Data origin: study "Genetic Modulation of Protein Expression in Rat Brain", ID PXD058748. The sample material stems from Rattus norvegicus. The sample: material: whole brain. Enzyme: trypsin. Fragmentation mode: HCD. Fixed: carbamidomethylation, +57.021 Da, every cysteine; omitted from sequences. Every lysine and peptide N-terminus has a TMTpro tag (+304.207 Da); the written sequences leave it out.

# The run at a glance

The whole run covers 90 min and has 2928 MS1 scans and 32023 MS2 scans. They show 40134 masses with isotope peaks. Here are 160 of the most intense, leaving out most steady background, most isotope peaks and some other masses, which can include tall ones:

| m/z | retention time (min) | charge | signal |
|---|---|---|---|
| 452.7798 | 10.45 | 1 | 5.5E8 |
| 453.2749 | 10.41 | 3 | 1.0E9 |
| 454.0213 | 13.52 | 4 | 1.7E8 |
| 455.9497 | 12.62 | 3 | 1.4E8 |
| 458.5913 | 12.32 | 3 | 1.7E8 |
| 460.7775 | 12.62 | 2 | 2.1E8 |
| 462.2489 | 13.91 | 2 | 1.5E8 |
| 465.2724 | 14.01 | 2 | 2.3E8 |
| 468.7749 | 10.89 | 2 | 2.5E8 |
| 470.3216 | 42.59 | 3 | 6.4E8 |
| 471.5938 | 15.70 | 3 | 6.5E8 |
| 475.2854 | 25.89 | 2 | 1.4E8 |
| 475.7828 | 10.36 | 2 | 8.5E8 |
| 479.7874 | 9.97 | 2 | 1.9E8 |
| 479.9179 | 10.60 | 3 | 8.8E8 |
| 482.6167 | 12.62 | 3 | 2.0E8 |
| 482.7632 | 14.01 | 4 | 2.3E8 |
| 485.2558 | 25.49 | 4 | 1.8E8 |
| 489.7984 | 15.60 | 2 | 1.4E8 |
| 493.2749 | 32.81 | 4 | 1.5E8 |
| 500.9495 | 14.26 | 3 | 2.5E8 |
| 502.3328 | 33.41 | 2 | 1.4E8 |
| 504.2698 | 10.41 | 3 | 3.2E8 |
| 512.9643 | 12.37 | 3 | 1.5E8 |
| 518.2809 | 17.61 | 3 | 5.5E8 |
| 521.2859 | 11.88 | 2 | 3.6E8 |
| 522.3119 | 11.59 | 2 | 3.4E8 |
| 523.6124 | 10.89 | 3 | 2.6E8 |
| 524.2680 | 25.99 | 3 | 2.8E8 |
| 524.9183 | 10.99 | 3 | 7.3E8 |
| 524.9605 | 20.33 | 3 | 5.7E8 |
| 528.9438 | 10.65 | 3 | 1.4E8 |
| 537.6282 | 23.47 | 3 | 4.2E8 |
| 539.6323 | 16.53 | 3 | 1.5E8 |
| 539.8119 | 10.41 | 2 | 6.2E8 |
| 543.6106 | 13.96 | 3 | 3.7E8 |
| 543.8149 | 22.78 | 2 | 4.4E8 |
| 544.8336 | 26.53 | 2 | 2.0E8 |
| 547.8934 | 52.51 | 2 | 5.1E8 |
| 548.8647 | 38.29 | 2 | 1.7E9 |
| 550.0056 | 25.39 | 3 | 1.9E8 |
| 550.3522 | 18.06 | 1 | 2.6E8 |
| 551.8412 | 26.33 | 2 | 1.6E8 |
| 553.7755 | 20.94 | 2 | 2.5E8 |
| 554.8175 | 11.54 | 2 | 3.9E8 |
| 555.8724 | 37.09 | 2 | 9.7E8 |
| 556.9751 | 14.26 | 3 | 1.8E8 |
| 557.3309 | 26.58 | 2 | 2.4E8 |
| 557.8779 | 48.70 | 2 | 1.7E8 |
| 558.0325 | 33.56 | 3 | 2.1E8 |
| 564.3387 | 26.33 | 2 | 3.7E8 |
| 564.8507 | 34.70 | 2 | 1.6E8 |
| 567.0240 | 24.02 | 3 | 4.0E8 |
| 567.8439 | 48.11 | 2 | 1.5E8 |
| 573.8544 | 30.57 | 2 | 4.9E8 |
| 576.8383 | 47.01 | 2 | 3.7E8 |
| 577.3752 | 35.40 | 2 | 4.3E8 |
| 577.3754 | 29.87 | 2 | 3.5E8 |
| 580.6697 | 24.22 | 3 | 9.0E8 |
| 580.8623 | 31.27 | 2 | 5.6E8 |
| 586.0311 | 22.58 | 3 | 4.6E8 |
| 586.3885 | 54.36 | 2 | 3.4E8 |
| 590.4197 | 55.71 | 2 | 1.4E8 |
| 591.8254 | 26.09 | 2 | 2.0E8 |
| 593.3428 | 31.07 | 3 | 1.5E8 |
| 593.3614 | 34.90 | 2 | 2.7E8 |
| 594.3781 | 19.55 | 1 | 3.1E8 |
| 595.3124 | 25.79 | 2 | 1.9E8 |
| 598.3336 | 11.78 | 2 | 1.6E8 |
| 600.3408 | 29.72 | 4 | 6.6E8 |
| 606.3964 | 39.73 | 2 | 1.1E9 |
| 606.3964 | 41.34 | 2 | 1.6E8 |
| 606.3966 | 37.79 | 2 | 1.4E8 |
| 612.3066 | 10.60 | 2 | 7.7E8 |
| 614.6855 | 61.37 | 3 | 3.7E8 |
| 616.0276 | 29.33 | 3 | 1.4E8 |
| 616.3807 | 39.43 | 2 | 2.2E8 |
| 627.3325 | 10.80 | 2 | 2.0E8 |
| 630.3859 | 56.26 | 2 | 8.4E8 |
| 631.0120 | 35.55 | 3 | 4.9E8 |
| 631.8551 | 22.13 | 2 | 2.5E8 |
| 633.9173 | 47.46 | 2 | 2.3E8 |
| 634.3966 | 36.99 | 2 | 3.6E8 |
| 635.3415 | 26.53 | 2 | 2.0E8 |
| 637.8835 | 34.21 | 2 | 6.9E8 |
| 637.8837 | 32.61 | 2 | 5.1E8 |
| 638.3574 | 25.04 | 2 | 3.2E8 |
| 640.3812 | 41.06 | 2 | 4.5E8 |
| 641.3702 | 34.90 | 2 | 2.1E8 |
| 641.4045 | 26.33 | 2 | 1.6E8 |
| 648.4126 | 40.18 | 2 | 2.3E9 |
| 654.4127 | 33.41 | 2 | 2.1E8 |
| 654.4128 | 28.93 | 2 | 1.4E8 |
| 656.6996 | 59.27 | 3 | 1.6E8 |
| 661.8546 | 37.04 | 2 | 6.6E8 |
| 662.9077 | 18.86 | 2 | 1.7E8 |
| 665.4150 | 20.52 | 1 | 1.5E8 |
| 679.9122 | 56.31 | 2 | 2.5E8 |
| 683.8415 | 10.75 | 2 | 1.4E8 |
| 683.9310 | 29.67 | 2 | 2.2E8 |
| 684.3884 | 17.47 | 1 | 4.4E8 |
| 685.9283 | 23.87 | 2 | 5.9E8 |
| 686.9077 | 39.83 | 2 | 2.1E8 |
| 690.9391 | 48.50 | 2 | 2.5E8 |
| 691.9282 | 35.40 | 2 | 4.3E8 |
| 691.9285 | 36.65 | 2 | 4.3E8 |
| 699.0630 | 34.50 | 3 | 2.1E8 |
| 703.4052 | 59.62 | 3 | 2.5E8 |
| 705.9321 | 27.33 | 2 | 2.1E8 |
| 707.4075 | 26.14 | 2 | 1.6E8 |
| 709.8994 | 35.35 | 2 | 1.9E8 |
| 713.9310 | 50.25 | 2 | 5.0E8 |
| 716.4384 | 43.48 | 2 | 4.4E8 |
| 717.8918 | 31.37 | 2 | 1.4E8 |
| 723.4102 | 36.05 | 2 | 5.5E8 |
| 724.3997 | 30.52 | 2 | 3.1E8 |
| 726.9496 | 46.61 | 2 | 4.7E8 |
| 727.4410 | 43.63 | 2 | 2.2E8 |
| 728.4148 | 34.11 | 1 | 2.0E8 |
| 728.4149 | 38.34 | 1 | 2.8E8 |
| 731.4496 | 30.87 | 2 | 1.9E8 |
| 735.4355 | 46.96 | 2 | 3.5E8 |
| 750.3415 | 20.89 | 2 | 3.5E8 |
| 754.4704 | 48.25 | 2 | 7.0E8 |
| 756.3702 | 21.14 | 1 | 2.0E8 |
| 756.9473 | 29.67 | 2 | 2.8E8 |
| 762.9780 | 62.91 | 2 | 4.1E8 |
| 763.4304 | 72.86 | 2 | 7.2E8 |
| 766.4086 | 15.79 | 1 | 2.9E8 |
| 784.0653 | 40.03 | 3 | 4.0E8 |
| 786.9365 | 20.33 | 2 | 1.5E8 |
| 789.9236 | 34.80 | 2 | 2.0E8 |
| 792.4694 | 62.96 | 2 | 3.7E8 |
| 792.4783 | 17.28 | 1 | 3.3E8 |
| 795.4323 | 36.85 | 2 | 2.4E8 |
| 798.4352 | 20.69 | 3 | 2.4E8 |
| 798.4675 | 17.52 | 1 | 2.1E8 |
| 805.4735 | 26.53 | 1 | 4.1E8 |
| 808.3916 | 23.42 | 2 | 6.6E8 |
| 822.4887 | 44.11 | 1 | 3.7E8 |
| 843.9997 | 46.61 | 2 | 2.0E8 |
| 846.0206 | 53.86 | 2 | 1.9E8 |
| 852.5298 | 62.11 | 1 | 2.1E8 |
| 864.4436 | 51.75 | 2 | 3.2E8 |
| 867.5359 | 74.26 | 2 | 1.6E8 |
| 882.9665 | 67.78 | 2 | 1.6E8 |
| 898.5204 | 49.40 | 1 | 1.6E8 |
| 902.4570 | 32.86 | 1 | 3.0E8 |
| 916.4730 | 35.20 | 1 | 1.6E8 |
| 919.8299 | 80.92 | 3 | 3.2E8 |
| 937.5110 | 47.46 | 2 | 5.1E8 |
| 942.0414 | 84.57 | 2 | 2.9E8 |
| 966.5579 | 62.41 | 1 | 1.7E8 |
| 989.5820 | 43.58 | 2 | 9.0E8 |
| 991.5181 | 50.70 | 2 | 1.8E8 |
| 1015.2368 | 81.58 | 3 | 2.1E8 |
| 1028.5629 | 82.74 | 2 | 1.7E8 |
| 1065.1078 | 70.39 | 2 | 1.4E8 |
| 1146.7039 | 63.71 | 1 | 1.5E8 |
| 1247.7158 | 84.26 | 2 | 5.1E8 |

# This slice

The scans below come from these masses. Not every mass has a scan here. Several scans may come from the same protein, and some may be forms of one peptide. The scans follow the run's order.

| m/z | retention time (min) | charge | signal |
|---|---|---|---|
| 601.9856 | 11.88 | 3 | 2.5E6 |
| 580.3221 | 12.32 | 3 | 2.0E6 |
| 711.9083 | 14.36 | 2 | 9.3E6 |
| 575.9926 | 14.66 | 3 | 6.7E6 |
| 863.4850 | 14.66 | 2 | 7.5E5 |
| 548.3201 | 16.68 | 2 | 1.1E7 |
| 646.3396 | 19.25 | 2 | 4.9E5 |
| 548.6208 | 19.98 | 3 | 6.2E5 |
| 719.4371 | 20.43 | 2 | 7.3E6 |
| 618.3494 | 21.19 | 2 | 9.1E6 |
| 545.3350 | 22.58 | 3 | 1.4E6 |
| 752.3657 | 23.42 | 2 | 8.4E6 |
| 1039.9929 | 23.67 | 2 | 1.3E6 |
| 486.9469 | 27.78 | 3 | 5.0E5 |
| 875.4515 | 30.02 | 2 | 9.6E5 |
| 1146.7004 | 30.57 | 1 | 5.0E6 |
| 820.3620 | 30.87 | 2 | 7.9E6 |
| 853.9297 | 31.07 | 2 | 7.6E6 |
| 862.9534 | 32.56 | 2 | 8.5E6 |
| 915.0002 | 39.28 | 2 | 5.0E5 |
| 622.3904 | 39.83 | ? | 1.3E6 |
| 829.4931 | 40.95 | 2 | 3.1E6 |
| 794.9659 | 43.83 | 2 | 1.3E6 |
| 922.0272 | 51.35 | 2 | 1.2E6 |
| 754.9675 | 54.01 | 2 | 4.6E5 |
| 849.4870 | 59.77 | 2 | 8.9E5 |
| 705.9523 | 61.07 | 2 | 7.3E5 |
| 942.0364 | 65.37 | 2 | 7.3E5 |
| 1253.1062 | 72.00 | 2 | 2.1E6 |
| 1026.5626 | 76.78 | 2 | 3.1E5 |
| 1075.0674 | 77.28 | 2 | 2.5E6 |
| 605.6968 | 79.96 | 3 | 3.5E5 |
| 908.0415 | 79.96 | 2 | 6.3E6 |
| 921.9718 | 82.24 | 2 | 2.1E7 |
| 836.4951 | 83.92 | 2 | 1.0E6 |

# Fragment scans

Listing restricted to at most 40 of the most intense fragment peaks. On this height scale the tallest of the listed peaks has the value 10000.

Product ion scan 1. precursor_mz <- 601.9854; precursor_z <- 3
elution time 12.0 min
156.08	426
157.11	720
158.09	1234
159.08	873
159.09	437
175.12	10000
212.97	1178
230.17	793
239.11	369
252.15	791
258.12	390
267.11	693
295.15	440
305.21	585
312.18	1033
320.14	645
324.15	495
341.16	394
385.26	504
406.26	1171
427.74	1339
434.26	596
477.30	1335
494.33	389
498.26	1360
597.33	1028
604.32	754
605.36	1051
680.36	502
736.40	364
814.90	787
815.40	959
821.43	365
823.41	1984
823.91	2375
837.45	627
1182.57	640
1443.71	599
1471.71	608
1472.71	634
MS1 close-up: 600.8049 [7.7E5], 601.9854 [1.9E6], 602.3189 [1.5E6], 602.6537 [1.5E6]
Peaks accounted for: y1-H2O+ = 157.11, y1-NH3+ = 158.09, imm(W) = 159.09, y1+ = 175.12, y2-NH3+ = 295.15, intact tag = 305.21, y2+ = 312.18, internal-WH = 324.15, b1+ = 406.26, y6++ = 427.74, b2+ = 477.30, y3+ = 498.26, y4+ = 597.33, b8++ = 604.32, b3+ = 605.36, y5-NH3+ = 736.40, b5+ = 821.43, y6-NH3+ = 837.45, y9-NH3+ = 1182.57
Call: TAQSEETRVWHR - 99%
Source protein: Calcium/calmodulin-dependent protein kinase type II subunit alpha (Camk2a, P11275)

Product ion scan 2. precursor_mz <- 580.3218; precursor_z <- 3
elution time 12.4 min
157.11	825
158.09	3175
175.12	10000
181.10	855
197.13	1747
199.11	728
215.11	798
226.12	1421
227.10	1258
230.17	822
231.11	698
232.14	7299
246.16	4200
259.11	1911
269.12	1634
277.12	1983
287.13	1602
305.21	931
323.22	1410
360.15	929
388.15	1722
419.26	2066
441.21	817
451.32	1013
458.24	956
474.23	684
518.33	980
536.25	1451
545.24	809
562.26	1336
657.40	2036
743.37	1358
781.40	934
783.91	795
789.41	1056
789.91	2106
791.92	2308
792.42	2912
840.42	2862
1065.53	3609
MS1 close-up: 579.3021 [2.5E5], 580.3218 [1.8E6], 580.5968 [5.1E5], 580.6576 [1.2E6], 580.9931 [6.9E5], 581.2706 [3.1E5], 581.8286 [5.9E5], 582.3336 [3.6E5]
Peaks accounted for: y1-H2O+ = 157.11, y1-NH3+ = 158.09, y1+ = 175.12, y3++ = 181.10, internal-PT = 199.11, y2-NH3+ = 215.11, internal-PQ = 226.12, internal-PE = 227.10, y2+ = 232.14, intact tag = 305.21, b1+ = 419.26, y4-NH3+ = 441.21, y4+ = 458.24, b2+ = 518.33, b3-NH3+ = 657.40, y7+ = 743.37, y8+ = 840.42, y10+ = 1065.53
Call: NVRPQPPTSPEGR - 99%
Source protein: Utrophin (Utrn, G3V7L1)

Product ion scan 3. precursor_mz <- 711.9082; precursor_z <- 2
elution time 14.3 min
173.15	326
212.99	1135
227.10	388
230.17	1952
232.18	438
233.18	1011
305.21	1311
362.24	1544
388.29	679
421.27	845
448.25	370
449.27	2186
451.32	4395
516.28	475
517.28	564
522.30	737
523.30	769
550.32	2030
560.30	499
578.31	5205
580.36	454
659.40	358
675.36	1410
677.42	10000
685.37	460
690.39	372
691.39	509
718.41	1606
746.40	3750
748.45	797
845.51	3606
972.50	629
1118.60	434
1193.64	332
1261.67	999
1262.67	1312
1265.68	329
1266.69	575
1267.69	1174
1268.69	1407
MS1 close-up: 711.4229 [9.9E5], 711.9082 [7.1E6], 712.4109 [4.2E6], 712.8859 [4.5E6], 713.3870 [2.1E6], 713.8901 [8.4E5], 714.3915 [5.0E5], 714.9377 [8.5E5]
Peaks accounted for: internal-EP = 227.10, intact tag = 305.21, b1+ = 362.24, a2+ = 421.27, b2+ = 449.27, y1+ = 451.32, a3+ = 550.32, b3-H2O+ = 560.30, b3+ = 578.31, y2+ = 580.36, y3-H2O+ = 659.40, b4+ = 675.36, y3+ = 677.42, a5+ = 718.41, b5+ = 746.40, y4+ = 748.45, y5+ = 845.51, b7+ = 972.50
Call: GSEPAPEK - 99%
Source protein: Small ArfGAP2 (Smap2, A0A8J8XM71)

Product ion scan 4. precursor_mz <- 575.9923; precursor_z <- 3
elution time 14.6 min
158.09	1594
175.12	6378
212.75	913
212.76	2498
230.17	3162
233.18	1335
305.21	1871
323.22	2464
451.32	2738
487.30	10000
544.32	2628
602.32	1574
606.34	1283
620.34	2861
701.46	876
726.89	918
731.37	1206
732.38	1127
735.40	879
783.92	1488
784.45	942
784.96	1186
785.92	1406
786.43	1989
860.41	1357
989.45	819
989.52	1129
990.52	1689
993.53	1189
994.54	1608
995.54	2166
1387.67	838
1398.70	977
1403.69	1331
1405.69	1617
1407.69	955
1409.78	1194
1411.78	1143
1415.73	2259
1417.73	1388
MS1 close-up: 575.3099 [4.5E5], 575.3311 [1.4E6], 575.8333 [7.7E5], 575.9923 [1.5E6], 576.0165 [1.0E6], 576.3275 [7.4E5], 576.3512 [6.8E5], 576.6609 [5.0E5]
Peaks accounted for: y1-NH3+ = 158.09, y1+ = 175.12, intact tag = 305.21, y4+ = 487.30, y5+ = 602.32, b5++ = 620.34, b7++ = 726.89, y6+ = 731.37, y7+ = 860.41, y8+ = 989.45
Call: KEEEDVNVR - 99%
Source protein: Rho guanine nucleotide exchange factor 12 (Arhgef12, Q5BMA6)

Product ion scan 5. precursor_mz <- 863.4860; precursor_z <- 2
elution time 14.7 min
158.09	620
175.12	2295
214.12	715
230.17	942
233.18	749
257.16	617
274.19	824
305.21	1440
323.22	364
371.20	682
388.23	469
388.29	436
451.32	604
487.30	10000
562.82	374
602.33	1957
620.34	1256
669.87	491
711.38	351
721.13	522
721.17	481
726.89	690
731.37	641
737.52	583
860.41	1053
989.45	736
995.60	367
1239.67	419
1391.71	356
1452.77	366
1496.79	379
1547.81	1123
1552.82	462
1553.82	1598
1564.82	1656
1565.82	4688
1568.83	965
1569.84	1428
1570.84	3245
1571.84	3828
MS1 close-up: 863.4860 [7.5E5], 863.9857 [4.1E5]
Same neutral mass as scan 4, at another charge and at about the same time. The peaks in common include scan 4's b5++, b7++, y1+, y4+, y5+, y6+, y7+ and y8+.
Peaks accounted for: y1-NH3+ = 158.09, y1+ = 175.12, internal-VN = 214.12, y2-NH3+ = 257.16, y2+ = 274.19, intact tag = 305.21, y3-NH3+ = 371.20, y3+ = 388.23, y4+ = 487.30, b4++ = 562.82, y5+ = 602.33, b5++ = 620.34, b6++ = 669.87, b7++ = 726.89, y6+ = 731.37, b1+ = 737.52, y7+ = 860.41, y8+ = 989.45, b3+ = 995.60, b5+ = 1239.67, b7+ = 1452.77
Call: KEEEDVNVR - 99%
Source protein: Rho guanine nucleotide exchange factor 12 (Arhgef12, Q5BMA6)

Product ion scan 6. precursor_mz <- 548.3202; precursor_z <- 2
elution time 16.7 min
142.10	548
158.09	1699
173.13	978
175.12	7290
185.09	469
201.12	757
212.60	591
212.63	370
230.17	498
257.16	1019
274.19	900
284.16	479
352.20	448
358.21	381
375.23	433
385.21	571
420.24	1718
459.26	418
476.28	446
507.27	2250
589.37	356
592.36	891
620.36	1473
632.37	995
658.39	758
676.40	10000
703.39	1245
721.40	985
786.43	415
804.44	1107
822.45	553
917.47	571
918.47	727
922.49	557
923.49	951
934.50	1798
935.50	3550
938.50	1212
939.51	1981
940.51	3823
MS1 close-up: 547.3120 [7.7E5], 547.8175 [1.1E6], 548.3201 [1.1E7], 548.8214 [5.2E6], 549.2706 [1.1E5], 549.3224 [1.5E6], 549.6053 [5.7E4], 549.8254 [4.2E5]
Peaks accounted for: y1-NH3+ = 158.09, internal-SI-CO = 173.13, y1+ = 175.12, internal-SI = 201.12, y2-NH3+ = 257.16, y2+ = 274.19, y3-NH3+ = 358.21, y3+ = 375.23, b1+ = 420.24, y4-NH3+ = 459.26, y4+ = 476.28, b2+ = 507.27, y5+ = 589.37, a3+ = 592.36, b3+ = 620.36, y6-H2O+ = 658.39, y6+ = 676.40, b4-H2O+ = 703.39, b4+ = 721.40, b5-H2O+ = 804.44, b5+ = 822.45
Call: DSITTVR - 99%
Source protein: WAS/WASL interacting protein family, member 2 (Wipf2, D3ZUD3)

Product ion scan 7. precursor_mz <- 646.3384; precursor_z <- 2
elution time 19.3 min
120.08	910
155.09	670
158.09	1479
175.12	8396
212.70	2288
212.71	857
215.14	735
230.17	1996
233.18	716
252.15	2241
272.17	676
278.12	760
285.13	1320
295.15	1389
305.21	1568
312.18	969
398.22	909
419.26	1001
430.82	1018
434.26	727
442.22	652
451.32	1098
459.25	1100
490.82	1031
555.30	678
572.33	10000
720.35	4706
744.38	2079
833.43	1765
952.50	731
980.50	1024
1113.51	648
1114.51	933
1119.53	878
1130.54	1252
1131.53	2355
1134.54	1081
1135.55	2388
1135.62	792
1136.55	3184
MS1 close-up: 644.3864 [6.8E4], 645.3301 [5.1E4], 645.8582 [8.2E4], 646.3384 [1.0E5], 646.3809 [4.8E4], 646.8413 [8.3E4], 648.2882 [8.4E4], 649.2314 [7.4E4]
Peaks accounted for: imm(F) = 120.08, y1-NH3+ = 158.09, y1+ = 175.12, internal-FH = 285.13, y2-NH3+ = 295.15, intact tag = 305.21, y2+ = 312.18, internal-LFH = 398.22, b1+ = 419.26, y3-NH3+ = 442.22, y3+ = 459.25, y4-NH3+ = 555.30, y4+ = 572.33, b4+ = 720.35, y6+ = 744.38, b5+ = 833.43, a6+ = 952.50, b6+ = 980.50
Call: NEGDLFHR - 99%
Source protein: Dedicator of cytokinesis protein 4 (Dock4, A0A8I5ZNR8)

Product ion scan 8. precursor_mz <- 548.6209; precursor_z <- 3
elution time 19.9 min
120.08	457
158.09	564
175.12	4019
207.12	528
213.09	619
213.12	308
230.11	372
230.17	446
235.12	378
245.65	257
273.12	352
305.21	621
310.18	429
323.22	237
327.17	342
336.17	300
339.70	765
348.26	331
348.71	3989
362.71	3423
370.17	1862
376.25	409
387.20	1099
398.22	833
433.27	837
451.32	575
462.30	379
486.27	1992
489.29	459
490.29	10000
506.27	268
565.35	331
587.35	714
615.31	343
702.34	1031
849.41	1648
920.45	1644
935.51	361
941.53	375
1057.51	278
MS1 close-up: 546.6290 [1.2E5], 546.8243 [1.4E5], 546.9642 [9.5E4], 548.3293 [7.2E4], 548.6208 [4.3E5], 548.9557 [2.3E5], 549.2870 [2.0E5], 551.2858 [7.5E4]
Peaks accounted for: imm(F) = 120.08, y1-NH3+ = 158.09, y1+ = 175.12, internal-PH-CO = 207.12, internal-PD = 213.09, internal-PH = 235.12, y2-NH3+ = 273.12, intact tag = 305.21, a1+ = 348.26, b5++ = 362.71, y3-NH3+ = 370.17, b1+ = 376.25, y3+ = 387.20, b6++ = 398.22, b2+ = 433.27, a3+ = 462.30, y4+ = 486.27, b3+ = 490.29, b8-H2O++ = 506.27, b4+ = 587.35, y5+ = 615.31, y6+ = 702.34, y7+ = 849.41, y8+ = 920.45, y9+ = 1057.51
Call: AGGPHAFSEVPDR - 99%
Source protein: Transmembrane protein 119 (Tmem119, A6J222)

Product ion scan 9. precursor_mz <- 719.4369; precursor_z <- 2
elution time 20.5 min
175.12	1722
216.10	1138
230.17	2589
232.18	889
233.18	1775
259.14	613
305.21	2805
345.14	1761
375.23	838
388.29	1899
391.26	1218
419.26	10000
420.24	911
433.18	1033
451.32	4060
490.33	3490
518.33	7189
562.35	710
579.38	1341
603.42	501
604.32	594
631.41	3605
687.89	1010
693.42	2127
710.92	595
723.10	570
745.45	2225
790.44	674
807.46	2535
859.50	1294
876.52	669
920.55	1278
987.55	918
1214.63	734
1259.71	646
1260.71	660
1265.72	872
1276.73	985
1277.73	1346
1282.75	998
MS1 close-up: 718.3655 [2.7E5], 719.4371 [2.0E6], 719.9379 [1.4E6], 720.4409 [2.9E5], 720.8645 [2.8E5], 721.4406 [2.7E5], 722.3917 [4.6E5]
Peaks accounted for: intact tag = 305.21, a1+ = 391.26, b1+ = 419.26, y1+ = 451.32, a2+ = 490.33, b2+ = 518.33, y2-NH3+ = 562.35, y2+ = 579.38, a3+ = 603.42, b3+ = 631.41, y3+ = 693.42, p-NH3++ = 710.92, b4+ = 745.45, y4-NH3+ = 790.44, y4+ = 807.46, b5+ = 859.50, y5+ = 920.55, b6+ = 987.55
Call: NVINNQK - 99%
Source protein: Phospholipid-transporting ATPase (Atp9a, A0A8I6GI47)

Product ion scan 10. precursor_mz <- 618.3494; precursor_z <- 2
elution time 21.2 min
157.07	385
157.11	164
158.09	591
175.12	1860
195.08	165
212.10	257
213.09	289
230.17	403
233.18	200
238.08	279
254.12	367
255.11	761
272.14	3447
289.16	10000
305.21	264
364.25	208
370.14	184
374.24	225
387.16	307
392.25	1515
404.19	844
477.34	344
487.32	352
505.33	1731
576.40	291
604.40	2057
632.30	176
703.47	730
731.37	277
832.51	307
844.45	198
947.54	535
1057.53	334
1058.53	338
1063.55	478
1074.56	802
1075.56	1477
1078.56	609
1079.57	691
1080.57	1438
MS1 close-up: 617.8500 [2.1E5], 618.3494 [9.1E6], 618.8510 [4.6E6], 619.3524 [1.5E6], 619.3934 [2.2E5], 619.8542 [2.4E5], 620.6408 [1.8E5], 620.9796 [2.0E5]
Peaks accounted for: y1-H2O+ = 157.11, y1-NH3+ = 158.09, y1+ = 175.12, y2-NH3+ = 272.14, y2+ = 289.16, intact tag = 305.21, a1+ = 364.25, y3-NH3+ = 387.16, b1+ = 392.25, y3+ = 404.19, a2+ = 477.34, b2-H2O+ = 487.32, b2+ = 505.33, a3+ = 576.40, b3+ = 604.40, y5+ = 632.30, b4+ = 703.47, y6+ = 731.37, b5+ = 832.51, y7+ = 844.45, b6+ = 947.54
Call: SIVVEDNR - 99%
Source protein: Mitochondrial import inner membrane translocase subunit Tim21 (Timm21, Q5U2X7)

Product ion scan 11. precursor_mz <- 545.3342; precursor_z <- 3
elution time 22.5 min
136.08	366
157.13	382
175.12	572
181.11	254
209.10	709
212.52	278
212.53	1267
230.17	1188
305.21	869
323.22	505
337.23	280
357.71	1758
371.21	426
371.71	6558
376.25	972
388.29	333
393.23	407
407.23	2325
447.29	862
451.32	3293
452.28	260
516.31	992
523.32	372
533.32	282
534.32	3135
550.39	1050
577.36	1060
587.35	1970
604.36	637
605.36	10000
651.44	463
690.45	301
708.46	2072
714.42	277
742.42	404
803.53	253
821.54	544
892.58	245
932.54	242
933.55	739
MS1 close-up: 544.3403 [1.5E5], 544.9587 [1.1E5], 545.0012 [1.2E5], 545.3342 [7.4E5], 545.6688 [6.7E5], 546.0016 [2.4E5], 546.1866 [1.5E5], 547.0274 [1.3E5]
Peaks accounted for: internal-AH-CO = 181.11, internal-AH = 209.10, intact tag = 305.21, b5++ = 371.71, b1+ = 376.25, b6++ = 407.23, b2+ = 447.29, y1+ = 451.32, b3-H2O+ = 516.31, b3+ = 534.32, y2+ = 550.39, a4+ = 577.36, b4-H2O+ = 587.35, b4+ = 605.36, y3+ = 651.44, y4-H2O+ = 690.45, y4+ = 708.46, a5+ = 714.42, b5+ = 742.42, y5-H2O+ = 803.53, y5+ = 821.54, y6+ = 892.58
Call: AASAHAIGTVK - 99%
Source protein: cAMP-dependent protein kinase type II-beta regulatory subunit (Prkar2b, P12369)

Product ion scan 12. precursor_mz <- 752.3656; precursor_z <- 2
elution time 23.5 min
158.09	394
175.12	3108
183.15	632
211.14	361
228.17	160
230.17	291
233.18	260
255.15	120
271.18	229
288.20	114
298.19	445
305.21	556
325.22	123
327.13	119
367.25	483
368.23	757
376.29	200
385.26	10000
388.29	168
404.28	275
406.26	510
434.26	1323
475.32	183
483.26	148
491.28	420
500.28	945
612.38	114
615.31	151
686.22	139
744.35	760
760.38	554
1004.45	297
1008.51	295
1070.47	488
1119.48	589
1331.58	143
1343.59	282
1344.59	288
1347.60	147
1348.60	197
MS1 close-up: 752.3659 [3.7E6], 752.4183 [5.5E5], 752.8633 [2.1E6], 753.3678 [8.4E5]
Peaks accounted for: y1-NH3+ = 158.09, y1+ = 175.12, internal-PL-CO = 183.15, internal-PL = 211.14, y2-NH3+ = 271.18, y2+ = 288.20, intact tag = 305.21, internal-GPGD = 327.13, y3-H2O+ = 367.25, y3-NH3+ = 368.23, y3+ = 385.26, a1+ = 406.26, b1+ = 434.26, y4-NH3+ = 483.26, b2+ = 491.28, y4+ = 500.28, y5+ = 615.31, y6+ = 744.35, b5+ = 760.38, b7+ = 1004.45, y10+ = 1070.47, b8+ = 1119.48
Call: EGPGDEDDPLR - 99%
Source protein: Band 3 anion transport protein (Slc4a1, P23562)

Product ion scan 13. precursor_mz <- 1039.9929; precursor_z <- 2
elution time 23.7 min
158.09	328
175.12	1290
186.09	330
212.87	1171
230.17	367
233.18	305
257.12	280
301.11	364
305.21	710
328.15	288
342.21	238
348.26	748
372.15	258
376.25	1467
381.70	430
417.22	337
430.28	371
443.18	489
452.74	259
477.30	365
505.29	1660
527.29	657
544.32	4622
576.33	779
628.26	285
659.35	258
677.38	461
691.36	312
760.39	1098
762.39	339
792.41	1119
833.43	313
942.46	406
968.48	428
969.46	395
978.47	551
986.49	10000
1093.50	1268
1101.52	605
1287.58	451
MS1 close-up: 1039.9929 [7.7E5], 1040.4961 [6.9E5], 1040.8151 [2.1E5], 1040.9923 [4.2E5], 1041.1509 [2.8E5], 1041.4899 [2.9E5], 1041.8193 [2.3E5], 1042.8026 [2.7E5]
Peaks accounted for: y1-NH3+ = 158.09, y1+ = 175.12, internal-NA = 186.09, internal-NAA = 257.12, internal-DNA = 301.11, intact tag = 305.21, internal-PET = 328.15, y3-NH3+ = 342.21, a1+ = 348.26, internal-DNAA = 372.15, b1+ = 376.25, y4+ = 430.28, internal-DPET = 443.18, a2+ = 477.30, b2+ = 505.29, y5-NH3+ = 527.29, y5+ = 544.32, b3+ = 576.33, internal-PETDNA = 628.26, y6+ = 659.35, b4+ = 677.38, y7+ = 760.39, b5+ = 792.41, y9-H2O+ = 968.48, y9-NH3+ = 969.46, b7+ = 978.47, y9+ = 986.49, b8+ = 1093.50, y10+ = 1101.52, y12+ = 1287.58
Call: AEATDADDPETDNAALR - 99%
Source protein: Cadherin-15 (Cdh15, Q75NI5)

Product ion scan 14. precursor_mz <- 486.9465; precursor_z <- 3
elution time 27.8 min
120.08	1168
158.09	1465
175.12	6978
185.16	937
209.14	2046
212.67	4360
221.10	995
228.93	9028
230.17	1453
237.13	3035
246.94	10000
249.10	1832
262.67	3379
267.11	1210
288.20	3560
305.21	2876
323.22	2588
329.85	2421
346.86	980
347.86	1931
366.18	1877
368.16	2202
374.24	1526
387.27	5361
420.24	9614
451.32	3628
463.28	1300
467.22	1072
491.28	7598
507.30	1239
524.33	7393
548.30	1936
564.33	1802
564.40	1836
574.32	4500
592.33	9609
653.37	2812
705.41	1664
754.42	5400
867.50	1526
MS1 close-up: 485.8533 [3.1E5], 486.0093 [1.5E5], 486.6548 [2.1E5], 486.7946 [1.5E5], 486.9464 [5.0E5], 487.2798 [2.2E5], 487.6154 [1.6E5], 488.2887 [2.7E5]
Peaks accounted for: y1-NH3+ = 158.09, y1+ = 175.12, internal-HV-CO = 209.14, internal-HV = 237.13, internal-EH-H2O = 249.10, y4++ = 262.67, internal-EH = 267.11, y2+ = 288.20, intact tag = 305.21, internal-EHV = 366.18, internal-TEH = 368.16, y3+ = 387.27, b1+ = 420.24, a2+ = 463.28, internal-TEHV = 467.22, b2+ = 491.28, y4-NH3+ = 507.30, y4+ = 524.33, a3+ = 564.33, b3-H2O+ = 574.32, b3+ = 592.33, y5+ = 653.37, b4+ = 705.41, y6+ = 754.42, y7+ = 867.50
Call: DATLTEHVIR - 99%
Source protein: Serine/threonine-protein phosphatase 2A 56 kDa regulatory subunit beta isoform (Ppp2r5b, Q80W83)

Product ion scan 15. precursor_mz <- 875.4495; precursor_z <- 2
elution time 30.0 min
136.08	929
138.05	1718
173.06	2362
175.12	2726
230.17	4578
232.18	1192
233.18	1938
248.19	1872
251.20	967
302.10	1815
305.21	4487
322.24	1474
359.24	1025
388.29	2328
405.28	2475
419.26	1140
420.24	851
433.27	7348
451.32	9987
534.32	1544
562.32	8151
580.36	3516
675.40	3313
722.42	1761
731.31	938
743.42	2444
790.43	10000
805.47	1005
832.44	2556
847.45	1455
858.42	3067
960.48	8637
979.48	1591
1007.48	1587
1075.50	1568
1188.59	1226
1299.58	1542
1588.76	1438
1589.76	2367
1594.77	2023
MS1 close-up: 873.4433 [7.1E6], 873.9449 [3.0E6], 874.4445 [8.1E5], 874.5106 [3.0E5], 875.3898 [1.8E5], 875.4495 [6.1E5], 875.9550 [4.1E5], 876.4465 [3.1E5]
Peaks accounted for: imm(Y) = 136.08, internal-DG = 173.06, intact tag = 305.21, a1+ = 405.28, b1+ = 433.27, y1+ = 451.32, a2+ = 534.32, b2+ = 562.32, y2+ = 580.36, b3+ = 675.40, y3+ = 743.42, b4+ = 790.43, b5+ = 847.45, y5+ = 960.48, a6+ = 979.48, b6+ = 1007.48, y6+ = 1075.50, y7+ = 1188.59, b8+ = 1299.58
Call: QELDGCYEK - 99%
Source protein: Angiomotin (Amot, A0A0G2JX94)

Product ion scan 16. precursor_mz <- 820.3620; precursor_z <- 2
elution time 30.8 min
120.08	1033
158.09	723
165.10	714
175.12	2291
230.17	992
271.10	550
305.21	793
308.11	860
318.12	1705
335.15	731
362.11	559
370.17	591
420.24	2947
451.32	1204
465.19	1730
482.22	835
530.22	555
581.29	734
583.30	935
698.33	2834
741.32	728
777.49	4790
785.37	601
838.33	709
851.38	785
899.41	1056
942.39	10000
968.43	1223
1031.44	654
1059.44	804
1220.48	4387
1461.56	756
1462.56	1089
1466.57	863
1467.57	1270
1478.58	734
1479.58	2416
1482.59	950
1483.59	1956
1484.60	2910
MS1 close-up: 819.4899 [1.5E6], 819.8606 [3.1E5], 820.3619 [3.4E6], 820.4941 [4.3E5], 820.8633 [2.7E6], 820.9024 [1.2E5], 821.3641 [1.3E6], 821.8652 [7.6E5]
Peaks accounted for: imm(F) = 120.08, y1-NH3+ = 158.09, y1+ = 175.12, intact tag = 305.21, internal-FC = 308.11, y2-NH3+ = 318.12, y2+ = 335.15, internal-SNC = 362.11, b1+ = 420.24, y3-NH3+ = 465.19, y3+ = 482.22, y4+ = 581.29, b2+ = 583.30, b3+ = 698.33, y5+ = 741.32, b4+ = 785.37, y6-NH3+ = 838.33, b5+ = 899.41, y7+ = 942.39, a6+ = 1031.44, b6+ = 1059.44, y9+ = 1220.48
Call: DYDSNCVFCR - 99%
Source protein: Adenosine 5'-monophosphoramidase HINT3 (Hint3, Q8K3P7)

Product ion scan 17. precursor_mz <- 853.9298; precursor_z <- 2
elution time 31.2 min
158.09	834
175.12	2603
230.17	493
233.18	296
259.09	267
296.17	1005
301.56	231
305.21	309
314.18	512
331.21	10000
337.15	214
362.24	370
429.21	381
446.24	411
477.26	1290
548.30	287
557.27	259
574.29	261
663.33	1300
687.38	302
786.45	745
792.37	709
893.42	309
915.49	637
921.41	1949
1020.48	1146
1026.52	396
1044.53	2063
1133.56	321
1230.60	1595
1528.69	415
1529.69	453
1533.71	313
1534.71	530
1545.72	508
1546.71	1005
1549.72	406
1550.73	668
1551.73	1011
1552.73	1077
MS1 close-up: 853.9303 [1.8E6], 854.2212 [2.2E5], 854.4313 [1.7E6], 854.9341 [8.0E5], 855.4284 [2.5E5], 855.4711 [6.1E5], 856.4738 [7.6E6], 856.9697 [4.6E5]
Peaks accounted for: y1-NH3+ = 158.09, y1+ = 175.12, internal-EE = 259.09, intact tag = 305.21, y3-NH3+ = 314.18, y3+ = 331.21, b1+ = 362.24, y4-NH3+ = 429.21, y4+ = 446.24, b2+ = 477.26, b3+ = 548.30, y5-NH3+ = 557.27, y5+ = 574.29, b4+ = 663.33, y6+ = 687.38, y7+ = 786.45, b5+ = 792.37, a6+ = 893.42, y8+ = 915.49, b6+ = 921.41, b7+ = 1020.48, y9-H2O+ = 1026.52, y9+ = 1044.53, b8+ = 1133.56, y11+ = 1230.60
Call: GDADEEVIQDGVR - 99%
Source protein: Iron-sulfur cluster assembly 1 homolog, mitochondrial (Isca1, Q80W96)

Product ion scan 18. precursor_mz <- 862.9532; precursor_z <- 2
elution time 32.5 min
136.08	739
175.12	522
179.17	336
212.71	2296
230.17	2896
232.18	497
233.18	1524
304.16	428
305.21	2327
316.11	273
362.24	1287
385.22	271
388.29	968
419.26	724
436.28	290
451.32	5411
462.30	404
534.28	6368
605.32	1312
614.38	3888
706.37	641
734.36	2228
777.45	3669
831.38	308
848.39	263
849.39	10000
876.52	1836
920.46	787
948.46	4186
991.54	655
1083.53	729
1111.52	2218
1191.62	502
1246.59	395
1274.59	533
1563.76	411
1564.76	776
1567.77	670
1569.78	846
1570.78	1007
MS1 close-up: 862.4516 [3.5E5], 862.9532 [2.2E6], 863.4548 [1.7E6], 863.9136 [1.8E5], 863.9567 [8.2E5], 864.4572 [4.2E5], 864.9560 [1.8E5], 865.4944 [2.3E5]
Peaks accounted for: imm(Y) = 136.08, intact tag = 305.21, internal-DAE = 316.11, b1+ = 362.24, b2+ = 419.26, y1+ = 451.32, b3+ = 534.28, b4+ = 605.32, y2+ = 614.38, a5+ = 706.37, b5+ = 734.36, y3+ = 777.45, b6-H2O+ = 831.38, b6+ = 849.39, y4+ = 876.52, a7+ = 920.46, b7+ = 948.46, y5+ = 991.54, a8+ = 1083.53, b8+ = 1111.52, y7+ = 1191.62, a9+ = 1246.59, b9+ = 1274.59
Call: GGDAEDVYYK - 99%
Source protein: Adhesion G protein-coupled receptor L3 (Adgrl3, Q9Z173)

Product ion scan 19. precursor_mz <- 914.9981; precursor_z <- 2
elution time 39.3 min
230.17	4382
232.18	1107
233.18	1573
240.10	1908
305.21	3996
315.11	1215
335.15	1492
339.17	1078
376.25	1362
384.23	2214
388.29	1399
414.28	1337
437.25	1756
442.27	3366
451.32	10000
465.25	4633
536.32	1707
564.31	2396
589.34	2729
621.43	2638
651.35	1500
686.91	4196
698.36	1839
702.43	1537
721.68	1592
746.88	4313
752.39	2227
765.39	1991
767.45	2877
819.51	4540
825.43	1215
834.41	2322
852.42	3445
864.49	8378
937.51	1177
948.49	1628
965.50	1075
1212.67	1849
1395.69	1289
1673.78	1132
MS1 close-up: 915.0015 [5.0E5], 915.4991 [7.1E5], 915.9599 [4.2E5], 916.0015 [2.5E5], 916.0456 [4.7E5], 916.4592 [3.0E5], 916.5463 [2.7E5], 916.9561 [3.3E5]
Peaks accounted for: intact tag = 305.21, internal-PGC = 315.11, a1+ = 437.25, y1+ = 451.32, b1+ = 465.25, a2+ = 536.32, b2+ = 564.31, b3+ = 651.35, b4+ = 765.39, b5-H2O+ = 834.41, b5+ = 852.42, y5+ = 864.49, a6+ = 937.51, b6+ = 965.50
Call: CVSNSIPGCVK - 99%
Source protein: Diacylglycerol kinase gamma (Dgkg, P49620)

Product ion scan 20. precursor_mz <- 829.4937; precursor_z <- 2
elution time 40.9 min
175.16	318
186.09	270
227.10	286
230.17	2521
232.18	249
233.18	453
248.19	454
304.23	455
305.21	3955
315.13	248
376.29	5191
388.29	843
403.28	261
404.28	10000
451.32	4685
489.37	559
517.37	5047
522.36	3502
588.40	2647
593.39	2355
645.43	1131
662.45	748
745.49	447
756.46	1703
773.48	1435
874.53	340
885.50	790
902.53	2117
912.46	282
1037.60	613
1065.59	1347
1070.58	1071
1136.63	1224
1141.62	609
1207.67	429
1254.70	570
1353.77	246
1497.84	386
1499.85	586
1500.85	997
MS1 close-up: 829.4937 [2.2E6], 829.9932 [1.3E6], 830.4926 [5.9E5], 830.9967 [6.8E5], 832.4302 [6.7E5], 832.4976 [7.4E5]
Peaks accounted for: internal-GQ = 186.09, intact tag = 305.21, internal-GQE = 315.13, a1+ = 376.29, b1+ = 404.28, y1+ = 451.32, a2+ = 489.37, b2+ = 517.37, y2+ = 522.36, b3+ = 588.40, y3+ = 593.39, b4+ = 645.43, a5+ = 745.49, y4+ = 756.46, b5+ = 773.48, a6+ = 874.53, y5+ = 885.50, b6+ = 902.53, a7+ = 1037.60, b7+ = 1065.59, y7+ = 1070.58, b8+ = 1136.63, y8+ = 1141.62, b9+ = 1207.67, y9+ = 1254.70
Call: VLAGQEYAAK - 99%
Source protein: Calcium/calmodulin-dependent protein kinase type II subunit alpha (Camk2a, P11275)

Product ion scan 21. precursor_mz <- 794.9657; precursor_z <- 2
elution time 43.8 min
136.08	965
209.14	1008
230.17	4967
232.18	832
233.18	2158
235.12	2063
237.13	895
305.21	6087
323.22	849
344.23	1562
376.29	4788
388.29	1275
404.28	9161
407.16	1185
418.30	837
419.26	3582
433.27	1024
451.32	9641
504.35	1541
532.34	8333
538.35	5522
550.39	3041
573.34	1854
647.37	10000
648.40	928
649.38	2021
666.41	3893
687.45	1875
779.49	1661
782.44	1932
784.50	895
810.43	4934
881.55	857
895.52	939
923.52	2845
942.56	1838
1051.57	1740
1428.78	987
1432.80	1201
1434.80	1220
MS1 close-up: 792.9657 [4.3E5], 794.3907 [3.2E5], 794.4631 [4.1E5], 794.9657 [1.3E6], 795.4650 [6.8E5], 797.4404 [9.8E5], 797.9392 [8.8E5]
Peaks accounted for: imm(Y) = 136.08, intact tag = 305.21, a1+ = 376.29, b1+ = 404.28, internal-QDY = 407.16, y1+ = 451.32, a2+ = 504.35, b2+ = 532.34, y2+ = 538.35, b3+ = 647.37, y3-H2O+ = 648.40, y3-NH3+ = 649.38, y3+ = 666.41, y4+ = 779.49, a4+ = 782.44, b4+ = 810.43, a5+ = 895.52, b5+ = 923.52, y5+ = 942.56, b6+ = 1051.57
Call: VQDYIQSK - 99%
Source protein: 6-phosphofructo-2-kinase/fructose-2,6-bisphosphatase 2 (Pfkfb2, Q9JJH5)

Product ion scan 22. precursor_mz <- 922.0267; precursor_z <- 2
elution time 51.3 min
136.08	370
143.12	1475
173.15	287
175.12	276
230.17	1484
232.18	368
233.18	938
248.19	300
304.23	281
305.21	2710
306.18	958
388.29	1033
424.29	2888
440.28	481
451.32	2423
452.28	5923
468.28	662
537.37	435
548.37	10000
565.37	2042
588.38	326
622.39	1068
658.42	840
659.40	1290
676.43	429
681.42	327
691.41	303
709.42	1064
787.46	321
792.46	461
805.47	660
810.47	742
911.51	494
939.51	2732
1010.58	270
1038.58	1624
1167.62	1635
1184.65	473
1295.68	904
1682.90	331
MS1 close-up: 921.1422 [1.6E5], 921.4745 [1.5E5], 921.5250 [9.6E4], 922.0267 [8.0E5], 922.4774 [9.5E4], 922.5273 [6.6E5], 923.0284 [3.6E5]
Peaks accounted for: intact tag = 305.21, a1+ = 424.29, y1+ = 451.32, b1+ = 452.28, a2+ = 537.37, y2+ = 548.37, b2+ = 565.37, b3+ = 622.39, y3-H2O+ = 658.42, y3-NH3+ = 659.40, y3+ = 676.43, a4+ = 681.42, b4-H2O+ = 691.41, b4+ = 709.42, y4-H2O+ = 787.46, b5-H2O+ = 792.46, y4+ = 805.47, b5+ = 810.47, a6+ = 911.51, b6+ = 939.51, a7+ = 1010.58, b7+ = 1038.58, b8+ = 1167.62, b9+ = 1295.68
Call: FLGSTEVEQPK - 99%
Source protein: PTB domain-containing engulfment adapter protein 1 (Gulp1, Q5PQS4)

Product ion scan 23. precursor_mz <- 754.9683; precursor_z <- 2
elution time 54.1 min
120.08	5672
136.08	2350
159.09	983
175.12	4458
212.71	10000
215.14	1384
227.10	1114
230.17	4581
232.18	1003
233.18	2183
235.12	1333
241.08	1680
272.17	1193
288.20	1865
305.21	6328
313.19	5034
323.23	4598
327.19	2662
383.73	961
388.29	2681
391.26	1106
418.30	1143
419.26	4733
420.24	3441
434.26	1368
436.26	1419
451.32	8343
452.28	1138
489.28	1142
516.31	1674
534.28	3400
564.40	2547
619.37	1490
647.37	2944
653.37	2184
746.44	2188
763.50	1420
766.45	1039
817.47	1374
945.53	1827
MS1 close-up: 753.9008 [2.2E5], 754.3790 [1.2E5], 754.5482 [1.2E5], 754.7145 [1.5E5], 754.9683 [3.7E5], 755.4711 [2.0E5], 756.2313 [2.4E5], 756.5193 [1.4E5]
Peaks accounted for: intact tag = 305.21, b1+ = 420.24, y1+ = 451.32, b2+ = 534.28, y2+ = 564.40, a3+ = 619.37, b3+ = 647.37, b4+ = 746.44, y4+ = 763.50, b5+ = 817.47, b6+ = 945.53
Call: DNIVAQLK - 99%
Source protein: Interferon regulatory factor 6 (Predicted) (Irf6, A6JH20)

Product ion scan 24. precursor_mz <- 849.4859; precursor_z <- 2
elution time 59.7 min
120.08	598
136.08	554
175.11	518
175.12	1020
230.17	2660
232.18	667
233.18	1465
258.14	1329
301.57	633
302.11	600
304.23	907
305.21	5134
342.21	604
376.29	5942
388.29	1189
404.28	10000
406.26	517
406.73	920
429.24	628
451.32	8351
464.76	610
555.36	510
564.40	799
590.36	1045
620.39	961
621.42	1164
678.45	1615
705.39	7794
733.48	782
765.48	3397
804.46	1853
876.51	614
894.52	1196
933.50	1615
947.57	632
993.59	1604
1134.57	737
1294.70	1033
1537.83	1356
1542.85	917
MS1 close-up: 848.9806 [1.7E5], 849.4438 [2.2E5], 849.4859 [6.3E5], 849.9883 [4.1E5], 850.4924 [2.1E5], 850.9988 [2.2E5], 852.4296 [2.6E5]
Peaks accounted for: internal-WD = 302.11, intact tag = 305.21, a1+ = 376.29, b1+ = 404.28, y1+ = 451.32, y2+ = 564.40, b2+ = 590.36, y3+ = 621.42, y4+ = 678.45, b3+ = 705.39, y5+ = 765.48, b4+ = 804.46, y6-H2O+ = 876.51, y6+ = 894.52, b5+ = 933.50, y7+ = 993.59, b8+ = 1134.57, y9+ = 1294.70
Call: VWDVESGGLK - 99%
Source protein: Ribosome biogenesis protein WDR12 (Wdr12, P61480)

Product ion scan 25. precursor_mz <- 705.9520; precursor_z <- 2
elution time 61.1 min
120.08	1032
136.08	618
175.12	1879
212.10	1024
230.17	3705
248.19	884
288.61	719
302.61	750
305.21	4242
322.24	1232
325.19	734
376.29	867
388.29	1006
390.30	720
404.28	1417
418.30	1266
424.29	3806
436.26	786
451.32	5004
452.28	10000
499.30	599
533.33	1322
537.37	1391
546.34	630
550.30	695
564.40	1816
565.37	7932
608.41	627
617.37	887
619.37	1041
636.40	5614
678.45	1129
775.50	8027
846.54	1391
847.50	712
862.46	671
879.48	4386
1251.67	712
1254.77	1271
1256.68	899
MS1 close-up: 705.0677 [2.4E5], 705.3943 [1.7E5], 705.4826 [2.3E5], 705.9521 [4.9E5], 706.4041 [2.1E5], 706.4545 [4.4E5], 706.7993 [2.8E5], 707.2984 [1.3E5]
Peaks accounted for: imm(F) = 120.08, internal-PN = 212.10, intact tag = 305.21, internal-PNL = 325.19, a1+ = 424.29, y1+ = 451.32, b1+ = 452.28, a2+ = 537.37, y2+ = 564.40, b2+ = 565.37, a3+ = 608.41, b3+ = 636.40, y3+ = 678.45, y4+ = 775.50, y5+ = 846.54, b5+ = 847.50
Call: FLAPNLK - 85%
Source protein: Plexin C1 (Plxnc1, A0A8I5ZKT8)

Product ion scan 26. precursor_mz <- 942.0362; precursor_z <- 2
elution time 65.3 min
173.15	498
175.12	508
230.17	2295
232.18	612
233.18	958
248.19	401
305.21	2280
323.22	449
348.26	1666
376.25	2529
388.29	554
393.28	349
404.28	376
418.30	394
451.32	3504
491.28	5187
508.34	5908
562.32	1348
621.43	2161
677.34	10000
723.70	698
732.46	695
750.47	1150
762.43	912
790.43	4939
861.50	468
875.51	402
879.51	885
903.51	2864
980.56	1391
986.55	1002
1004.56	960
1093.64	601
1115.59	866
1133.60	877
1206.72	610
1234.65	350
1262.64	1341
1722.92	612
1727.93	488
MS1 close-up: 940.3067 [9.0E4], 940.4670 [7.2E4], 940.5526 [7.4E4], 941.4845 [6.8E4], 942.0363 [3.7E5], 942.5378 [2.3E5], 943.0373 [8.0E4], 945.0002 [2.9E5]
Peaks accounted for: intact tag = 305.21, a1+ = 348.26, b1+ = 376.25, y1+ = 451.32, b2+ = 491.28, y2+ = 508.34, b3+ = 562.32, y3+ = 621.43, b4+ = 677.34, y4-H2O+ = 732.46, y4+ = 750.47, a5+ = 762.43, b5+ = 790.43, y5-H2O+ = 861.50, a6+ = 875.51, y5+ = 879.51, b6+ = 903.51, y6+ = 980.56, b7-H2O+ = 986.55, b7+ = 1004.56, y7+ = 1093.64, b8-H2O+ = 1115.59, b8+ = 1133.60, y8+ = 1206.72, a9+ = 1234.65, b9+ = 1262.64
Call: ADADLLTEEIGK - 99%
Source protein: Sorting nexin 7 (Snx7, F7EXP7)

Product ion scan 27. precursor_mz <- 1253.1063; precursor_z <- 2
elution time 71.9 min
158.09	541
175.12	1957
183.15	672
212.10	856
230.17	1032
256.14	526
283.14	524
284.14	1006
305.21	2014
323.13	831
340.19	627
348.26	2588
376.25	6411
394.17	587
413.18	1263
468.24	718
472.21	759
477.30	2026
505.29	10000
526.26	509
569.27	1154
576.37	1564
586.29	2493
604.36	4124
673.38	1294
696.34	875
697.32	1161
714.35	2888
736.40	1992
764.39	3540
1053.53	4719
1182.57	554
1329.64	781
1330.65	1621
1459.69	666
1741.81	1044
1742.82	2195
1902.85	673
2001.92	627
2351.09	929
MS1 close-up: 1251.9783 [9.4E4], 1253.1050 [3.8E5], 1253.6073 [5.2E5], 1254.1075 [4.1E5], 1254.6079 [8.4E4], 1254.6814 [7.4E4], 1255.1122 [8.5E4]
Peaks accounted for: y1-NH3+ = 158.09, y1+ = 175.12, internal-PN = 212.10, internal-PW-CO = 256.14, internal-PNA = 283.14, internal-PW = 284.14, intact tag = 305.21, internal-EPL = 340.19, a1+ = 348.26, b1+ = 376.25, internal-PWE = 413.18, internal-PLEQ = 468.24, y4-NH3+ = 472.21, a2+ = 477.30, b2+ = 505.29, y5-NH3+ = 569.27, a3+ = 576.37, y5+ = 586.29, b3+ = 604.36, y6-H2O+ = 696.34, y6-NH3+ = 697.32, y6+ = 714.35, a4+ = 736.40, b4+ = 764.39, y9+ = 1053.53, y10+ = 1182.57, y11+ = 1329.64, y14+ = 1741.81
Call: AEVCPWEFEPLEQPNAER - 99%
Source protein: Metabotropic glycine receptor (Gpr158, D4A6L0)

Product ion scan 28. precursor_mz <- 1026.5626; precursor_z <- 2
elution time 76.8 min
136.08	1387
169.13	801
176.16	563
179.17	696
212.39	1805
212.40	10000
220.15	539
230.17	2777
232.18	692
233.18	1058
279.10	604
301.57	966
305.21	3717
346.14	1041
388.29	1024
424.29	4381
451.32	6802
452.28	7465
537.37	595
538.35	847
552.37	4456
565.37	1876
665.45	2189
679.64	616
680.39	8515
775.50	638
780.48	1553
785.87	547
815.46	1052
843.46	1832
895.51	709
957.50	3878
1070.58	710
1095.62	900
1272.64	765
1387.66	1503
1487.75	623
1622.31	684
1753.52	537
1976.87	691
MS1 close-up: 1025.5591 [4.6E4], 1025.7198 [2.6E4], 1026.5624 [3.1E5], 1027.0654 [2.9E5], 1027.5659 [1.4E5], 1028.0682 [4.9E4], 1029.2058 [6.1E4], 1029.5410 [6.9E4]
Peaks accounted for: imm(Y) = 136.08, internal-DY = 279.10, intact tag = 305.21, a1+ = 424.29, y1+ = 451.32, b1+ = 452.28, a2+ = 537.37, y2+ = 552.37, b2+ = 565.37, y3+ = 665.45, b3+ = 680.39, y4+ = 780.48, a4+ = 815.46, b4+ = 843.46, y5+ = 895.51, b5+ = 957.50, b6+ = 1070.58, y7+ = 1095.62, b8+ = 1272.64, b9+ = 1387.66, y10+ = 1487.75
Call: FLDYNLSDDITK - 99%
Source protein: Mini-chromosome maintenance complex-binding protein (Mcmbp, B1H268)

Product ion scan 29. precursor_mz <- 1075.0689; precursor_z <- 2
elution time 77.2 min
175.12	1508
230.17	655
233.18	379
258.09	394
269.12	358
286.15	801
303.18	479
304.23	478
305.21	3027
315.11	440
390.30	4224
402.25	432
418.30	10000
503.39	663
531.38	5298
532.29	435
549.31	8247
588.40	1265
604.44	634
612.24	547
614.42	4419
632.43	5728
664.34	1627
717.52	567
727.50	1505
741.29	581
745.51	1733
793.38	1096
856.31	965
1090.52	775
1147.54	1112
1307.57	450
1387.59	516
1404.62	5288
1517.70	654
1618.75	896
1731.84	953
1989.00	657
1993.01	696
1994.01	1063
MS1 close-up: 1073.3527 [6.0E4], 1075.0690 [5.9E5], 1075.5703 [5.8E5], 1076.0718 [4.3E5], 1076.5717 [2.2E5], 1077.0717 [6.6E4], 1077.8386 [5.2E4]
Peaks accounted for: y1+ = 175.12, internal-PC = 258.09, y2-NH3+ = 286.15, y2+ = 303.18, intact tag = 305.21, internal-PCG = 315.11, a1+ = 390.30, y3+ = 402.25, b1+ = 418.30, a2+ = 503.39, b2+ = 531.38, y4-NH3+ = 532.29, y4+ = 549.31, a3+ = 604.44, internal-PCGPAE = 612.24, b3-H2O+ = 614.42, b3+ = 632.43, y5+ = 664.34, a4+ = 717.52, b4-H2O+ = 727.50, b4+ = 745.51, y6+ = 793.38, y9+ = 1090.52, y10+ = 1147.54, y11+ = 1307.57, y12-NH3+ = 1387.59, y12+ = 1404.62, y13+ = 1517.70, y14+ = 1618.75, y15+ = 1731.84
Call: LLTLPCGPAEEDFVQR - 99%
Source protein: Small ribosomal subunit protein uS9m (Mrps9, A6INQ7)

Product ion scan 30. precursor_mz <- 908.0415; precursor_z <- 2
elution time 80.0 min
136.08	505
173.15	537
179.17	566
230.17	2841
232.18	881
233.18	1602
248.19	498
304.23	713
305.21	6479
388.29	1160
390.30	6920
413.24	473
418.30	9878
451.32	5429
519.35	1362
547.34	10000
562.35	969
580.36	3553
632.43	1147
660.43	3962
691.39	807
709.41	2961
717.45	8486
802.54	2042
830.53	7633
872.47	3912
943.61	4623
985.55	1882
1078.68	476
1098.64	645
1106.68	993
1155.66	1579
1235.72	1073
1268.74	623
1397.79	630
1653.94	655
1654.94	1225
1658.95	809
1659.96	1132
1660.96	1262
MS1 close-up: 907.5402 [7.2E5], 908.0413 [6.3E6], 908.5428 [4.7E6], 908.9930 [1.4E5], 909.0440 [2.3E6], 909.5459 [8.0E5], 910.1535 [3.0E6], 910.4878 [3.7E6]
Peaks accounted for: imm(Y) = 136.08, intact tag = 305.21, a1+ = 390.30, internal-ELGL = 413.24, b1+ = 418.30, y1+ = 451.32, a2+ = 519.35, b2+ = 547.34, y2-H2O+ = 562.35, y2+ = 580.36, a3+ = 632.43, b3+ = 660.43, y3-H2O+ = 691.39, y3+ = 709.41, b4+ = 717.45, a5+ = 802.54, b5+ = 830.53, y4+ = 872.47, b6+ = 943.61, y5+ = 985.55, a7+ = 1078.68, y6+ = 1098.64, b7+ = 1106.68, y7+ = 1155.66, b8+ = 1235.72, y8+ = 1268.74, y9+ = 1397.79
Call: IELGLLYEEK - 99%
Source protein: SET binding factor 1 (Sbf1, M0RAP5)

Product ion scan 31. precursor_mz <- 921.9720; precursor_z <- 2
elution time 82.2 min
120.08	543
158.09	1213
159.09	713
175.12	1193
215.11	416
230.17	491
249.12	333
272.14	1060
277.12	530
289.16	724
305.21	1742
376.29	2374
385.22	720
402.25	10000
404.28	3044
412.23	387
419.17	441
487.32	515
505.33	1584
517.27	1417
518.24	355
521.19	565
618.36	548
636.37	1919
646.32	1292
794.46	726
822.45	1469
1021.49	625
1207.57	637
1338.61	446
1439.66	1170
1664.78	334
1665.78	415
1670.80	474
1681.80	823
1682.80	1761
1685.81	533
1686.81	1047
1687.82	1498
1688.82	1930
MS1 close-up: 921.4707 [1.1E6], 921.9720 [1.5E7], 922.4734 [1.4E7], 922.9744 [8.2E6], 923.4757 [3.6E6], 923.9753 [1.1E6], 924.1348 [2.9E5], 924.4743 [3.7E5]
Peaks accounted for: imm(F) = 120.08, y1-NH3+ = 158.09, imm(W) = 159.09, y1+ = 175.12, y2-NH3+ = 215.11, internal-FE-CO = 249.12, y3-NH3+ = 272.14, internal-FE = 277.12, y3+ = 289.16, intact tag = 305.21, a1+ = 376.29, y4-NH3+ = 385.22, y4+ = 402.25, b1+ = 404.28, internal-TMW = 419.17, b2-H2O+ = 487.32, b2+ = 505.33, y5+ = 517.27, internal-TMWV = 518.24, internal-FEED = 521.19, b3-H2O+ = 618.36, b3+ = 636.37, y6+ = 646.32, a4+ = 794.46, b4+ = 822.45, y9+ = 1021.49, y10+ = 1207.57, y11+ = 1338.61, y12+ = 1439.66
Call: VTMWVFEEDIGGR - 99%
Source protein: Glycerol-3-phosphate dehydrogenase [NAD(+)], cytoplasmic (Gpd1, O35077)

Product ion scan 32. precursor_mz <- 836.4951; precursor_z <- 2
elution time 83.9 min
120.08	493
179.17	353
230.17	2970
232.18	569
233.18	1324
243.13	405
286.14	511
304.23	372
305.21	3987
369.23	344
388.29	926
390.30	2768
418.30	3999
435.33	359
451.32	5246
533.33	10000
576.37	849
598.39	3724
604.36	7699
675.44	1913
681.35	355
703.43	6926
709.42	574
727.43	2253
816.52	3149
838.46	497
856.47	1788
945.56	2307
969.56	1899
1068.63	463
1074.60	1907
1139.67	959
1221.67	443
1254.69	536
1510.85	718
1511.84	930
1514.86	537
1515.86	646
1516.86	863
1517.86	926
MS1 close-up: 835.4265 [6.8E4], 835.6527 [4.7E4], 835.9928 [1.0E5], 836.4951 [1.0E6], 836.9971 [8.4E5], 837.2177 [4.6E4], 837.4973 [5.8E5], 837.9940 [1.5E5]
Peaks accounted for: imm(F) = 120.08, internal-LE = 243.13, internal-DAV = 286.14, intact tag = 305.21, a1+ = 390.30, b1+ = 418.30, y1+ = 451.32, b2+ = 533.33, a3+ = 576.37, y2+ = 598.39, b3+ = 604.36, a4+ = 675.44, b4+ = 703.43, y3-H2O+ = 709.42, y3+ = 727.43, b5+ = 816.52, y4-H2O+ = 838.46, y4+ = 856.47, b6+ = 945.56, y5+ = 969.56, y6+ = 1068.63, b7+ = 1074.60, y7+ = 1139.67, b8+ = 1221.67, y8+ = 1254.69
Call: LDAVLEEFK - 99%
Source protein: Metal transporter (Cnnm3, D4ACK7)

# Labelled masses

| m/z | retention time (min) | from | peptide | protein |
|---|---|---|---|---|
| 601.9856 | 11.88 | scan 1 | TAQSEETRVWHR | Camk2a |
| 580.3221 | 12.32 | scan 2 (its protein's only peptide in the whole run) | NVRPQPPTSPEGR | Utrn (rests on one peptide) |
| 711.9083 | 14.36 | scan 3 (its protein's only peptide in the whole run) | GSEPAPEK | Smap2 (rests on one peptide) |
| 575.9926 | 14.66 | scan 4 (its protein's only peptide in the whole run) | KEEEDVNVR | Arhgef12 (rests on one peptide) |
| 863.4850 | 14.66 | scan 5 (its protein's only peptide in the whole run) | KEEEDVNVR | Arhgef12 (rests on one peptide) |
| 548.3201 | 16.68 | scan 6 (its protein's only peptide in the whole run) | DSITTVR | Wipf2 (rests on one peptide) |
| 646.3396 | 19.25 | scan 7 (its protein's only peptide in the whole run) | NEGDLFHR | Dock4 (rests on one peptide) |
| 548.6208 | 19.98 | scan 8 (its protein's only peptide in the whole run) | AGGPHAFSEVPDR | Tmem119 (rests on one peptide) |
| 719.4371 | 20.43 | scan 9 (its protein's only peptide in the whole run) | NVINNQK | Atp9a (rests on one peptide) |
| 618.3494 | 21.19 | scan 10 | SIVVEDNR | Timm21 |
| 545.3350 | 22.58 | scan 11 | AASAHAIGTVK | Prkar2b |
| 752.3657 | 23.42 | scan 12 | EGPGDEDDPLR | Slc4a1 |
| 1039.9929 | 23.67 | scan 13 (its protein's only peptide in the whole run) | AEATDADDPETDNAALR | Cdh15 (rests on one peptide) |
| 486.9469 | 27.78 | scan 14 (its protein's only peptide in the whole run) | DATLTEHVIR | Ppp2r5b (rests on one peptide) |
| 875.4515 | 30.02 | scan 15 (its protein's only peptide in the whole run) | QELDGCYEK | Amot (rests on one peptide) |
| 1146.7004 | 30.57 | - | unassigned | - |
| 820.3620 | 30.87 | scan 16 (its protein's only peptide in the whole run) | DYDSNCVFCR | Hint3 (rests on one peptide) |
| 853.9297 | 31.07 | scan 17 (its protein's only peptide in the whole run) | GDADEEVIQDGVR | Isca1 (rests on one peptide) |
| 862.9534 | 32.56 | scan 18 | GGDAEDVYYK | Adgrl3 |
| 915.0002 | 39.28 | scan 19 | CVSNSIPGCVK | Dgkg |
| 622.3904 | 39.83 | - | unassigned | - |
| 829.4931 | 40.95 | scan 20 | VLAGQEYAAK | Camk2a |
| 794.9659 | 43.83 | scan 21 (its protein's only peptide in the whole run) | VQDYIQSK | Pfkfb2 (rests on one peptide) |
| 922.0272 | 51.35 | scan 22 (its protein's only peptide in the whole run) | FLGSTEVEQPK | Gulp1 (rests on one peptide) |
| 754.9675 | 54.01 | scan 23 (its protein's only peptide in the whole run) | DNIVAQLK | Irf6 (rests on one peptide) |
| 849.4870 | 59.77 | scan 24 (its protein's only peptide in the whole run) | VWDVESGGLK | Wdr12 (rests on one peptide) |
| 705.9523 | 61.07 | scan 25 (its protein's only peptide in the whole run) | FLAPNLK | Plxnc1 (rests on one peptide) |
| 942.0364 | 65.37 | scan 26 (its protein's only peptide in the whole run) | ADADLLTEEIGK | Snx7 (rests on one peptide) |
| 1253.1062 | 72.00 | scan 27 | AEVCPWEFEPLEQPNAER | Gpr158 |
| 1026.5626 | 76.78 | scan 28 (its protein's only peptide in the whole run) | FLDYNLSDDITK | Mcmbp (rests on one peptide) |
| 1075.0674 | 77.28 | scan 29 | LLTLPCGPAEEDFVQR | Mrps9 |
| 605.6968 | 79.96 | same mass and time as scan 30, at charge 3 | IELGLLYEEK | Sbf1 |
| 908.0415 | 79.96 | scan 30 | IELGLLYEEK | Sbf1 |
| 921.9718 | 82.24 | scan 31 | VTMWVFEEDIGGR | Gpd1 |
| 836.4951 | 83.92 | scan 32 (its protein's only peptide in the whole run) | LDAVLEEFK | Cnnm3 (rests on one peptide) |

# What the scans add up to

- Scans 1 and 20: 2 peptides of Calcium/calmodulin-dependent protein kinase type II subunit alpha (Camk2a, P11275). These scans cover residues 33-42 and 446-457 of its 478 residues.